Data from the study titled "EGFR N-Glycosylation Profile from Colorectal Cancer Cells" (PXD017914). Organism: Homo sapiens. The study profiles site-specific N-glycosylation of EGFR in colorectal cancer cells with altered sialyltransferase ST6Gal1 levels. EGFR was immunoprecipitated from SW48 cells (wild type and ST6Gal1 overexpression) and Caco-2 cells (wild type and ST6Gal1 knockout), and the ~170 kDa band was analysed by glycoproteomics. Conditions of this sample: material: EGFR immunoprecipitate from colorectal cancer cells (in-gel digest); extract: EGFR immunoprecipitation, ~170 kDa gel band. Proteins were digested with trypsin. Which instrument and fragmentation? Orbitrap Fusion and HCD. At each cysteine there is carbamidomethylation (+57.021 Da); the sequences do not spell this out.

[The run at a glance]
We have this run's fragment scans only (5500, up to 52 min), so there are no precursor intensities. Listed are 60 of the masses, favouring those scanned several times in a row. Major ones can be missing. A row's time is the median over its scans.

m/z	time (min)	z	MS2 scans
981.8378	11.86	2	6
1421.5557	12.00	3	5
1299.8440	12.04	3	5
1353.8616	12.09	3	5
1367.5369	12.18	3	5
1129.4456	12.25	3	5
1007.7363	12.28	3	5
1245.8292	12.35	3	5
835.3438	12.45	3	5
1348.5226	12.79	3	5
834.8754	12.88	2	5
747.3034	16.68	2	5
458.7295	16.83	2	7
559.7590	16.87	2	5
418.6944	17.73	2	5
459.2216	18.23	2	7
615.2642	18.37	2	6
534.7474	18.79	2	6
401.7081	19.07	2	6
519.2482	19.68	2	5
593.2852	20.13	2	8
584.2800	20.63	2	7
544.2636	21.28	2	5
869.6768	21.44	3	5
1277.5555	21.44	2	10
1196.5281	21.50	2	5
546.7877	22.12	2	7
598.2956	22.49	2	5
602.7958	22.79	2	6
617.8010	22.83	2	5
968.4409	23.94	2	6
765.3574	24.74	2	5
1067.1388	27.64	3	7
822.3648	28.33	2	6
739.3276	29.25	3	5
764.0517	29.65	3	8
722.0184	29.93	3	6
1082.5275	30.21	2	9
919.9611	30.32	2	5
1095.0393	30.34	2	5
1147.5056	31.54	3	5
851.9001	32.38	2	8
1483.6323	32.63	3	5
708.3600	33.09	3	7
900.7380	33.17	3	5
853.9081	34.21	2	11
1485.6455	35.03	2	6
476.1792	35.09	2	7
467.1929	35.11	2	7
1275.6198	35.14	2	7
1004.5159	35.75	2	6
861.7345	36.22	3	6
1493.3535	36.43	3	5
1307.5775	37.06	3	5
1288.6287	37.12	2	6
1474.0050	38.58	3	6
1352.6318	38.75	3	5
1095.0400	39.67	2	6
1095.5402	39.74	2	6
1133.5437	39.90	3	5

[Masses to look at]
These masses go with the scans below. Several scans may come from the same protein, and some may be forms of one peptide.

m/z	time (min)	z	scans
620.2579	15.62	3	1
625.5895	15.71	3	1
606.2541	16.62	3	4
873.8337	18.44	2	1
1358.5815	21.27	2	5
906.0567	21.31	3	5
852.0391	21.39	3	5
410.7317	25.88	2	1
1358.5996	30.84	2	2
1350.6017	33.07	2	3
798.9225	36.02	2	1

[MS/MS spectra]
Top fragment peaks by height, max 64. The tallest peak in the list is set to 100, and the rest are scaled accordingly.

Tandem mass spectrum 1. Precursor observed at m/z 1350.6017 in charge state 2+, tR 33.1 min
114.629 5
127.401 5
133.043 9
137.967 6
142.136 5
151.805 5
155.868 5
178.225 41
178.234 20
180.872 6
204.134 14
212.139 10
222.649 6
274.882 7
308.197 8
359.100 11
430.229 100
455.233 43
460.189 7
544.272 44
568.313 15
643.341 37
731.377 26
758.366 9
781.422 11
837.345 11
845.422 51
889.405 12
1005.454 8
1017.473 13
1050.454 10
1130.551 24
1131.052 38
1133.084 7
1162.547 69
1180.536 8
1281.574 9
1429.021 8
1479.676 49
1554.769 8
Fragment matches: 204.13 = y2 +GK, 430.23 = y4 +PE, 544.27 = y5 +N, 643.34 = y6 +V, 758.37 = y7 +D, 889.41 = y8 +M, 1017.47 = y9 +Q, 1180.54 = y10 +Y, 1281.57 = y11 +T, 1479.68 = y13 +PT, 1162.55 = y20^2+, 1130.55 = y20-64^2+, 359.10 = b3-18, 308.20 = internal PPL, 455.23 = internal PPLM[Oxidation], 568.31 = internal PPLM[Oxidation]L, 731.38 = internal PPLM[Oxidation]LY, 133.04 = imm C(cam), 1131.05 = y20-64^2+ 13C
Assignment: DTCPPLM[Oxidation]LYNPTTYQMDVNPEGK [high, 99%]

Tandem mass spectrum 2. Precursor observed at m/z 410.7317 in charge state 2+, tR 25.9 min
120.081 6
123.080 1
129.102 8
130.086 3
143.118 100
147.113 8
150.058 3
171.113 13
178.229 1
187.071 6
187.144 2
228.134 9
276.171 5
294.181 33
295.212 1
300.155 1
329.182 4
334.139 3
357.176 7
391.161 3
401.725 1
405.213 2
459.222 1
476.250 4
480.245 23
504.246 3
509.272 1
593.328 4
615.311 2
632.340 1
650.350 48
Fragment matches: 147.11 = y1 +K, 294.18 = y2 +F, 480.25 = y4 +GE, 593.33 = y5 +I, 650.35 = y6 +G, 171.11 = b2 +GI, 228.13 = b3 +G, 129.10 = y1-18, 130.09 = y1-17, 276.17 = y2-18, 405.21 = y3-18, 632.34 = y6-18, 509.27 = b6-18, 143.12 = a2, 401.73 = prec-18^2+, 187.07 = internal GE, 300.16 = internal IGE, 334.14 = internal GEF, 357.18 = internal GIGE, 120.08 = imm F
Assignment: GIGIGEFK [high, 99%]

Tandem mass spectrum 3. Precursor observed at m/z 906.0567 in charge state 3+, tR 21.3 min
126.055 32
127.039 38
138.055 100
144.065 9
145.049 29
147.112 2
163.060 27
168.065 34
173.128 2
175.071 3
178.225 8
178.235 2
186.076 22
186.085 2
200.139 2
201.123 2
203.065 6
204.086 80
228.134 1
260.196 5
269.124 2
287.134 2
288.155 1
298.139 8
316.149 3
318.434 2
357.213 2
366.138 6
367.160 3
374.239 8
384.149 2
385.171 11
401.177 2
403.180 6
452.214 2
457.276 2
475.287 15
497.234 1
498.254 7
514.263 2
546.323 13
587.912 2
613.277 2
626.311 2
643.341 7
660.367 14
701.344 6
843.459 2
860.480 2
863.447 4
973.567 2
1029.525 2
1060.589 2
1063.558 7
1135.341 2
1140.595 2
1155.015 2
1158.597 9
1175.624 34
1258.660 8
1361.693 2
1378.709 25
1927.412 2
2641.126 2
Fragment matches: 147.11 = y1 +K, 260.20 = y2 +I, 374.24 = y3 +N, 475.29 = y4 +T, 546.32 = y5 +A, 660.37 = y6 +N, 860.48 = y8 +SI, 973.57 = y9 +L, 1060.59 = y10 +S, 203.07 = b2 +DS, 316.15 = b3 +L, 403.18 = b4 +S, 701.34 = b7 +INA, 1029.53 = b10 +TNI, 357.21 = y3-17, 457.28 = y4-18, 643.34 = y6-17, 843.46 = y8-17, 298.14 = b3-18, 385.17 = b4-18, 498.25 = b5-18, 613.28 = b6-17, 175.07 = a2, 288.16 = a3, 138.06 = HexNAc fragment, 144.07 = HexNAc fragment, 168.07 = HexNAc-2H2O, 186.08 = HexNAc-H2O, 204.09 = HexNAc, 366.14 = HexHexNAc, 1175.62 = Y0, 1378.71 = Y1, 173.13 = internal SL-28, 186.09 = internal NA, 200.14 = internal IN-28, 201.12 = internal SL, 228.13 = internal IN, 269.12 = internal NAT-18, 287.13 = internal NAT, 401.18 = internal NATN
Assignment: DSLSIN[Glycan:HexNAc2Hex7]ATNIK [fairly high, 90%]

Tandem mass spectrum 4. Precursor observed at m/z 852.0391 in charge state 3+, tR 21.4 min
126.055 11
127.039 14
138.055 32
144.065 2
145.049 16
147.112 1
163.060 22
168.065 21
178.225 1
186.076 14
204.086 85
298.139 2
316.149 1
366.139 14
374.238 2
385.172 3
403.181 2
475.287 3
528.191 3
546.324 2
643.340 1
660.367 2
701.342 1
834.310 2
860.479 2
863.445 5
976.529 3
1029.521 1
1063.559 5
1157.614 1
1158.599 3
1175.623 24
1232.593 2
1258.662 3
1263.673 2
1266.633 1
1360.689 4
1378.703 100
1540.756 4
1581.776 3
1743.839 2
Fragment matches: 147.11 = y1 +K, 374.24 = y3 +NI, 475.29 = y4 +T, 546.32 = y5 +A, 660.37 = y6 +N, 860.48 = y8 +SI, 316.15 = b3 +DSL, 403.18 = b4 +S, 701.34 = b7 +INA, 1029.52 = b10 +TNI, 643.34 = y6-17, 298.14 = b3-18, 385.17 = b4-18, 138.06 = HexNAc fragment, 144.07 = HexNAc fragment, 168.07 = HexNAc-2H2O, 186.08 = HexNAc-H2O, 204.09 = HexNAc, 366.14 = HexHexNAc, 528.19 = Hex2HexNAc, 1175.62 = Y0, 1378.70 = Y1, 1581.78 = Y2, 1743.84 = Y3
Assignment: DSLSIN[Glycan:HexNAc2Hex6]ATNIK [fairly high, 90%]

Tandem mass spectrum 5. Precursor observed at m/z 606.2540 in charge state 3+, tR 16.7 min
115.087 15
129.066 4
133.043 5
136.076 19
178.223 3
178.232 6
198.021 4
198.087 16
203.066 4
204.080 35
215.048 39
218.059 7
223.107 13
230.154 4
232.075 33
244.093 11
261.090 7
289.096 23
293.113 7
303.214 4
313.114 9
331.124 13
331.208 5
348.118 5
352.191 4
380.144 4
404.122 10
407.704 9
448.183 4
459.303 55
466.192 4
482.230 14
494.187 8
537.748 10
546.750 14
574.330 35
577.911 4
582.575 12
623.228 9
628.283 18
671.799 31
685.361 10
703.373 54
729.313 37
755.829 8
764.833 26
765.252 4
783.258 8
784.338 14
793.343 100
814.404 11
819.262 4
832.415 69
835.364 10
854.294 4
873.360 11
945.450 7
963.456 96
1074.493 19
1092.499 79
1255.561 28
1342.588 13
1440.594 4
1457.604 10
Fragment matches: 303.21 = y2 +RK, 459.30 = y4 +GV, 230.15 = y4^2+, 574.33 = y5 +D, 703.37 = y6 +E, 352.19 = y6^2+, 832.42 = y7 +E, 963.46 = y8 +M, 482.23 = y8^2+, 1092.50 = y9 +E, 546.75 = y9^2+, 1255.56 = y10 +Y, 628.28 = y10^2+, 1342.59 = y11 +S, 671.80 = y11^2+, 729.31 = y12^2+ +D, 764.83 = y13^2+ +A, 793.34 = y14^2+ +G, 873.36 = y15^2+ +C, 582.58 = y15^3+, 232.08 = b2 +AC, 289.10 = b3 +G, 854.29 = b8, 685.36 = y6-18, 814.40 = y7-18, 407.70 = y7-18^2+, 945.45 = y8-18, 1074.49 = y9-18, 537.75 = y9-18^2+, 1440.59 = y12-17, 755.83 = y13-18^2+, 784.34 = y14-18^2+, 204.08 = a2, 129.07 = internal GA, 203.07 = internal DS, 218.06 = internal CG, 244.09 = internal GAD, 261.09 = internal EM, 293.11 = internal YE, 331.12 = internal GADS, 380.14 = internal SYE, 404.12 = internal CGAD, 133.04 = imm C(cam), 136.08 = imm Y
Assignment: ACGADSYEMEEDGVRK [high, 99%]

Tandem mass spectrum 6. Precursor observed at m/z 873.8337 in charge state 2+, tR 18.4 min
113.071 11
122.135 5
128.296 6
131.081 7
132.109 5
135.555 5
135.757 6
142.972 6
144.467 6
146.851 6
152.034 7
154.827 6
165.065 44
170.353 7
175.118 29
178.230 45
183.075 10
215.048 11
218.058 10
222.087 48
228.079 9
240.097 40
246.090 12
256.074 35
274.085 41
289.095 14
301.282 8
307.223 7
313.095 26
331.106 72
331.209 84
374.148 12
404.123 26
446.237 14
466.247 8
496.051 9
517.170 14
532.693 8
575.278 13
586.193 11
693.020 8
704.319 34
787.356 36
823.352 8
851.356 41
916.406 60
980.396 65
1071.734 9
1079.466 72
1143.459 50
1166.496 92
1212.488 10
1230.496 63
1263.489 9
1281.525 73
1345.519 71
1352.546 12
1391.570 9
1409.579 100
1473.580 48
Fragment matches: 175.12 = y1 +R, 331.21 = y3 +GV, 446.24 = y4 +D, 575.28 = y5 +E, 704.32 = y6 +E, 851.36 = y7 +M[Oxidation], 980.40 = y8 +E, 1143.46 = y9 +Y, 1230.50 = y10 +S, 1345.52 = y11 +D, 1473.58 = y13 +GA, 274.09 = b2 +[Acetyl]-AC, 331.11 = b3 +G, 517.17 = b5 +AD, 787.36 = y7-64, 916.41 = y8-64, 1079.47 = y9-64, 1166.50 = y10-64, 1212.49 = y10-18, 1281.53 = y11-64, 1409.58 = y13-64, 256.07 = b2-18, 313.10 = b3-18, 586.19 = b6-18, 246.09 = a2, 218.06 = internal CG, 289.10 = internal CGA, 404.12 = internal CGAD
Assignment: [Acetyl]-ACGADSYEM[Oxidation]EEDGVR [medium, 80%]

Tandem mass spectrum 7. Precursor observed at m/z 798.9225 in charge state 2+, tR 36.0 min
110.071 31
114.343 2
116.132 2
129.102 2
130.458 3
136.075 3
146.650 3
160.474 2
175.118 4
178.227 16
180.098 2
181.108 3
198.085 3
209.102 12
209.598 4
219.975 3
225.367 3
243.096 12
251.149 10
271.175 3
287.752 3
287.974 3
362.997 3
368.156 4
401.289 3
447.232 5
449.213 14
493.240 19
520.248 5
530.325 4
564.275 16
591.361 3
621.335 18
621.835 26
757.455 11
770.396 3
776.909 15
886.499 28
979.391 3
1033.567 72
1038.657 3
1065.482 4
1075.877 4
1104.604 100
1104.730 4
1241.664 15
Fragment matches: 175.12 = y1 +R, 401.29 = y3 +II, 530.33 = y4 +E, 757.46 = y6 +NL, 886.50 = y7 +E, 1033.57 = y8 +F, 1104.60 = y9 +A, 1241.66 = y10 +H, 621.34 = y10^2+, 243.10 = b2 +[Delta:H(2)C(2)]-TD, 493.24 = b4 +LH, 564.28 = b5 +A, 271.18 = y2-17, 181.11 = internal HA-28, 209.10 = internal HA, 251.15 = internal LH, 110.07 = imm H, 621.84 = y10^2+ 13C
Assignment: [Delta:H(2)C(2)]-TDLHAFENLEIIR [fairly high, 90%]

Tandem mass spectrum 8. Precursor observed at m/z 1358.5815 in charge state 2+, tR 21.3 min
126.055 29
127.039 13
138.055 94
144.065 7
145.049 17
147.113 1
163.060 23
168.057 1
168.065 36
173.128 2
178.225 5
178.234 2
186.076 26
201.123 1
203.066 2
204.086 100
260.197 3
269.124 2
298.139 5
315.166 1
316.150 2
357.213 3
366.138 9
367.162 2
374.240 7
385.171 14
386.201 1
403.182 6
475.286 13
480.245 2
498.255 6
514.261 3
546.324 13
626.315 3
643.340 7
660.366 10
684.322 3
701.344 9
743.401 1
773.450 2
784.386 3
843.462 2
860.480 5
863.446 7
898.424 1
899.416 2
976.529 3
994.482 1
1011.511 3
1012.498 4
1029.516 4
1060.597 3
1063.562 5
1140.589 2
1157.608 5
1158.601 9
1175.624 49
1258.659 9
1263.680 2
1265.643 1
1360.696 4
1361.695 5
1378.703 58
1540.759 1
Fragment matches: 147.11 = y1 +K, 260.20 = y2 +I, 374.24 = y3 +N, 475.29 = y4 +T, 546.32 = y5 +A, 660.37 = y6 +N, 773.45 = y7 +I, 860.48 = y8 +S, 1060.60 = y10 +SL, 203.07 = b2 +DS, 316.15 = b3 +L, 403.18 = b4 +S, 701.34 = b7 +INA, 1029.52 = b10 +TNI, 357.21 = y3-17, 643.34 = y6-17, 843.46 = y8-17, 298.14 = b3-18, 385.17 = b4-18, 498.26 = b5-18, 684.32 = b7-17, 784.39 = b8-18, 898.42 = b9-18, 899.42 = b9-17, 1011.51 = b10-18, 1012.50 = b10-17, 138.06 = HexNAc fragment, 144.07 = HexNAc fragment, 168.07 = HexNAc-2H2O, 186.08 = HexNAc-H2O, 204.09 = HexNAc, 366.14 = HexHexNAc, 1175.62 = Y0, 1378.70 = Y1, 173.13 = internal SL-28, 201.12 = internal SL, 315.17 = internal SIN, 386.20 = internal SINA
Assignment: DSLSIN[Glycan:HexNAc2Hex7]ATNIK [fairly high, 90%]

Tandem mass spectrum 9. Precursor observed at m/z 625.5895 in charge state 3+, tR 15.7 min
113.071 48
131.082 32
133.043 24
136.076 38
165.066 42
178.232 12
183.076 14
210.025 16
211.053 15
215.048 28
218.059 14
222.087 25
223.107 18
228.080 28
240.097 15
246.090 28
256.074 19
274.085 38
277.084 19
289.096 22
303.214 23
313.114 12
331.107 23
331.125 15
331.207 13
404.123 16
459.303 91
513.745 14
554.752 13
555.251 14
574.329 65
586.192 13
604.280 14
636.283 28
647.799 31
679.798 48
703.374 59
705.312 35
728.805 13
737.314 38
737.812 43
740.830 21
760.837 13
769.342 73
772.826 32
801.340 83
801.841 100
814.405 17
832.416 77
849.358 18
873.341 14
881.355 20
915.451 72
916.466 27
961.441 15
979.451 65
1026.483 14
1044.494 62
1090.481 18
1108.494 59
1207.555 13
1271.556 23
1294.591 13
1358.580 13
Compared with scan 5, this peptide measures about 58.01 Da heavier. The peaks in common include that scan's y2, y4, y5, y6 and y7.
Fragment matches: 303.21 = y2 +RK, 459.30 = y4 +GV, 574.33 = y5 +D, 703.37 = y6 +E, 832.42 = y7 +E, 979.45 = y8 +M[Oxidation], 1108.49 = y9 +E, 554.75 = y9^2+, 1271.56 = y10 +Y, 636.28 = y10^2+, 1358.58 = y11 +S, 679.80 = y11^2+, 737.31 = y12^2+ +D, 772.83 = y13^2+ +A, 801.34 = y14^2+ +G, 881.36 = y15^2+ +C, 274.09 = b2 +[Acetyl]-AC, 331.11 = b3 +G, 814.41 = y7-18, 915.45 = y8-64, 961.44 = y8-18, 1044.49 = y9-64, 1090.48 = y9-18, 1207.56 = y10-64, 604.28 = y10-64^2+, 1294.59 = y11-64, 647.80 = y11-64^2+, 705.31 = y12-64^2+, 740.83 = y13-64^2+, 769.34 = y14-64^2+, 849.36 = y15-64^2+, 256.07 = b2-18, 586.19 = b6-18, 246.09 = a2, 218.06 = internal CG, 277.08 = internal EM[Oxidation], 289.10 = internal CGA, 331.13 = internal GADS, 404.12 = internal CGAD, 133.04 = imm C(cam), 136.08 = imm Y, 555.25 = y9^2+ 13C, 737.81 = y12^2+ 13C, 801.84 = y14^2+ 13C
Assignment: [Acetyl]-ACGADSYEM[Oxidation]EEDGVRK [medium, 80%]

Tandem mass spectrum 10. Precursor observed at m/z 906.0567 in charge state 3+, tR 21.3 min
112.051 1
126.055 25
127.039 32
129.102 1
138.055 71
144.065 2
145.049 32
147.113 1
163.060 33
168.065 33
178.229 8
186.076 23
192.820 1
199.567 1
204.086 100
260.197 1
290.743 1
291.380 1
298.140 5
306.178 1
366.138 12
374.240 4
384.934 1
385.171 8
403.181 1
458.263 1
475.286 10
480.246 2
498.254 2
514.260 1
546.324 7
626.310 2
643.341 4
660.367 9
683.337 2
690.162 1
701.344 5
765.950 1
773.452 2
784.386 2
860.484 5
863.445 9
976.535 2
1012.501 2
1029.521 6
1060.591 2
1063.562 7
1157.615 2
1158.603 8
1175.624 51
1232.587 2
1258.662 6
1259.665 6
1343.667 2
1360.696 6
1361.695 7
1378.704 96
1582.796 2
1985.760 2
Fragment matches: 147.11 = y1 +K, 260.20 = y2 +I, 374.24 = y3 +N, 475.29 = y4 +T, 546.32 = y5 +A, 660.37 = y6 +N, 773.45 = y7 +I, 860.48 = y8 +S, 1060.59 = y10 +SL, 403.18 = b4, 701.34 = b7 +INA, 1029.52 = b10 +TNI, 129.10 = y1-18, 458.26 = y4-17, 643.34 = y6-17, 298.14 = b3-18, 385.17 = b4-18, 498.25 = b5-18, 683.34 = b7-18, 784.39 = b8-18, 1012.50 = b10-17, 138.06 = HexNAc fragment, 144.07 = HexNAc fragment, 168.07 = HexNAc-2H2O, 186.08 = HexNAc-H2O, 204.09 = HexNAc, 366.14 = HexHexNAc, 1175.62 = Y0, 1378.70 = Y1
Assignment: DSLSIN[Glycan:HexNAc2Hex7]ATNIK [fairly high, 90%]

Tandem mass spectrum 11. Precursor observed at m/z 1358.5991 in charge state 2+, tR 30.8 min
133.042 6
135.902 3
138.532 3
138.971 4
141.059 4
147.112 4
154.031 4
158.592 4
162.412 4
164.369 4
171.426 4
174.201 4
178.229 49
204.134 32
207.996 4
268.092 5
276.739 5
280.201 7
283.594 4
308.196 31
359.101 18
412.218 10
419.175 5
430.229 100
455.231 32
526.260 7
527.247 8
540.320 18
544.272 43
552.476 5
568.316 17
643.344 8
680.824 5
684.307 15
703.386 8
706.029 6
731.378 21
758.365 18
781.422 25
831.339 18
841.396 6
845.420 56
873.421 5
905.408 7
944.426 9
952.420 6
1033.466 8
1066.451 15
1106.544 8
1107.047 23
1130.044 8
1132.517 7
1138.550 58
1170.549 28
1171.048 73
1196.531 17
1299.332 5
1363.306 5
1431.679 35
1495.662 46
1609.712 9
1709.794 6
Against scan 1, the neutral mass is about 15.99 Da heavier. Recurring here: that scan's y2, y4, y5, y6 and y7. Shifted by that mass, divided by the ion's charge: that scan's y8 to 905.41, y9 to 1033.47, y10 to 1196.53, y13 to 1495.66, y20^2+ to 1170.55.
Fragment matches: 147.11 = y1 +K, 204.13 = y2 +G, 430.23 = y4 +PE, 544.27 = y5 +N, 643.34 = y6 +V, 758.37 = y7 +D, 905.41 = y8 +M[Oxidation], 1033.47 = y9 +Q, 1196.53 = y10 +Y, 1495.66 = y13 +PTT, 1609.71 = y14 +N, 1170.55 = y20^2+, 684.31 = b6, 831.34 = b7 +M[Oxidation], 944.43 = b8 +L, 412.22 = y4-18, 526.26 = y5-18, 527.25 = y5-17, 1431.68 = y13-64, 1138.55 = y20-64^2+, 359.10 = b3-18, 308.20 = internal PPL, 455.23 = internal PPLM[Oxidation], 568.32 = internal PPLM[Oxidation]L, 731.38 = internal PPLM[Oxidation]LY, 133.04 = imm C(cam), 1171.05 = y20^2+ 13C
Assignment: DTCPPLM[Oxidation]LYNPTTYQM[Oxidation]DVNPEGK [high, 99%]

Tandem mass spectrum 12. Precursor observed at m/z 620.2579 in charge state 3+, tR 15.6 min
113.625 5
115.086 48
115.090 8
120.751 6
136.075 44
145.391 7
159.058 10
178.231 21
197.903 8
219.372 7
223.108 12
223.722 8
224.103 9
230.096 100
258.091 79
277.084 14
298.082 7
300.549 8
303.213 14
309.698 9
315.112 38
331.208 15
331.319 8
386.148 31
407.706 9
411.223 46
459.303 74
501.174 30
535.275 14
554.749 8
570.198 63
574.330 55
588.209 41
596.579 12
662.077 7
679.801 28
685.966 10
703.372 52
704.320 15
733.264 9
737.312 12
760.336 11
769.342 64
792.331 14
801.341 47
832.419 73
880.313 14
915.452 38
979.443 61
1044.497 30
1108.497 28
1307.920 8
Compared with scan 5, this peptide measures about 42.01 Da heavier. Recurring here: that scan's y2, y4, y5, y6 and y7.
Fragment matches: 303.21 = y2 +RK, 459.30 = y4 +GV, 574.33 = y5 +D, 703.37 = y6 +E, 832.42 = y7 +E, 979.44 = y8 +M[Oxidation], 1108.50 = y9 +E, 554.75 = y9^2+, 679.80 = y11^2+ +SY, 737.31 = y12^2+ +D, 801.34 = y14^2+ +GA, 258.09 = b2 +[Delta:H(2)C(2)]-AC, 315.11 = b3 +G, 386.15 = b4 +A, 501.17 = b5 +D, 588.21 = b6 +S, 880.31 = b8 +YE, 407.71 = y7-18^2+, 915.45 = y8-64, 1044.50 = y9-64, 769.34 = y14-64^2+, 792.33 = y14-18^2+, 570.20 = b6-18, 733.26 = b7-18, 230.10 = a2, 277.08 = internal EM[Oxidation], 136.08 = imm Y
Assignment: [Delta:H(2)C(2)]-ACGADSYEM[Oxidation]EEDGVRK [fairly high, 90%]

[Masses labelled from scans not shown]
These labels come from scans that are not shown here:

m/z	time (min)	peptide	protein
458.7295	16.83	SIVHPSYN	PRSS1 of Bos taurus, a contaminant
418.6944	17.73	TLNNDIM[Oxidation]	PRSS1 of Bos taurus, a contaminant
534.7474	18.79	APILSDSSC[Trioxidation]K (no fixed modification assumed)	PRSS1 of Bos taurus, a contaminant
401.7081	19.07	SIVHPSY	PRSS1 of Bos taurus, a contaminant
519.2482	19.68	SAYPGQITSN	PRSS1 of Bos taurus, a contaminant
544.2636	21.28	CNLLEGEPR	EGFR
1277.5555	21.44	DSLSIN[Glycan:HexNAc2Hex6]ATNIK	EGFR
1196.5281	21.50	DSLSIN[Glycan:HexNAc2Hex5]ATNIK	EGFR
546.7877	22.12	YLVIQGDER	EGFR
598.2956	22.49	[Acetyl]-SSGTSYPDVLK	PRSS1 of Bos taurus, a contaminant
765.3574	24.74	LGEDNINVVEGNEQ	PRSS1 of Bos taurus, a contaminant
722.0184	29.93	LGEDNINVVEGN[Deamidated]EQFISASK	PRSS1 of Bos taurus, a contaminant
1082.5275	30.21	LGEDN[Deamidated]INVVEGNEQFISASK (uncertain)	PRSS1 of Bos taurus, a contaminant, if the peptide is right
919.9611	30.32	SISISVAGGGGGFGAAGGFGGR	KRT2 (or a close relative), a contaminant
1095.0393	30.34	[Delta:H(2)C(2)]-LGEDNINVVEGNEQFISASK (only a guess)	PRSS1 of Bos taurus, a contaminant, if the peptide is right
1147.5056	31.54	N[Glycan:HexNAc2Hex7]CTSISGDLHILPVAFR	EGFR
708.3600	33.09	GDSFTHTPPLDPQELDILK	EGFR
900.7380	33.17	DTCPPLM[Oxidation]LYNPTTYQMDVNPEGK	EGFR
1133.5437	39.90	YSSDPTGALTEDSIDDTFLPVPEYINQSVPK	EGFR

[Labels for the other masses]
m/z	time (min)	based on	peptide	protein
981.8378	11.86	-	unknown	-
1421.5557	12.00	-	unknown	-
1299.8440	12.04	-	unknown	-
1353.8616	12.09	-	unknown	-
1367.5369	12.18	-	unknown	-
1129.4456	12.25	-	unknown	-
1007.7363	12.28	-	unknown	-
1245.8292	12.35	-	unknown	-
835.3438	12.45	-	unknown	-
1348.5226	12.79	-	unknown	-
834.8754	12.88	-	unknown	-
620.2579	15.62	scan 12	[Delta:H(2)C(2)]-ACGADSYEM[Oxidation]EEDGVRK	EGFR
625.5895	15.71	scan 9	[Acetyl]-ACGADSYEM[Oxidation]EEDGVRK (uncertain)	EGFR, if the peptide is right
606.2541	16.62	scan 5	ACGADSYEMEEDGVRK	EGFR
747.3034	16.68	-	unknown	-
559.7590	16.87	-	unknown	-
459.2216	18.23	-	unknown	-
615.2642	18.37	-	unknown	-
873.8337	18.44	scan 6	[Acetyl]-ACGADSYEM[Oxidation]EEDGVR (uncertain)	EGFR, if the peptide is right
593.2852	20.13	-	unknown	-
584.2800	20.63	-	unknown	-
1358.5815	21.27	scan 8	DSLSIN[Glycan:HexNAc2Hex7]ATNIK	EGFR
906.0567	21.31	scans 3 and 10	DSLSIN[Glycan:HexNAc2Hex7]ATNIK	EGFR
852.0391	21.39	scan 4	DSLSIN[Glycan:HexNAc2Hex6]ATNIK	EGFR
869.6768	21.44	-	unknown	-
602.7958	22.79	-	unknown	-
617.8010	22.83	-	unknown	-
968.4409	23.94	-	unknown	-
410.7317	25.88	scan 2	GIGIGEFK	EGFR
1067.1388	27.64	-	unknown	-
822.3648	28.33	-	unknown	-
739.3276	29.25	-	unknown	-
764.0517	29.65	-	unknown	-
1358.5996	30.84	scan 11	DTCPPLM[Oxidation]LYNPTTYQM[Oxidation]DVNPEGK	EGFR
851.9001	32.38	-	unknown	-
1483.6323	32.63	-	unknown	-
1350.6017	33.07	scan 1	DTCPPLM[Oxidation]LYNPTTYQMDVNPEGK	EGFR
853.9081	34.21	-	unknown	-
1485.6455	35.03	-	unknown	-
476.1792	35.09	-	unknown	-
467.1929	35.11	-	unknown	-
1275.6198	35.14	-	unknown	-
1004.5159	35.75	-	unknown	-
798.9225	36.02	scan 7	[Delta:H(2)C(2)]-TDLHAFENLEIIR	EGFR
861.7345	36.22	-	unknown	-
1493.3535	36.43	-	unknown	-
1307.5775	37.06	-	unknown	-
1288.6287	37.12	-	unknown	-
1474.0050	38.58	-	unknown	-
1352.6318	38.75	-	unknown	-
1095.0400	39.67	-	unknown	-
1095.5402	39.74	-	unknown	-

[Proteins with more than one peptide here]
- Scans 1, 2, 3, 4, 5, 7, 8, 10, 11 and 12: 5 peptides of Epidermal growth factor receptor (EGFR, P00533). These scans cover residues 262-284, 310-325, 339-357 and 415-427 of its 1210 residues. Scans 6 and 9 may belong here too.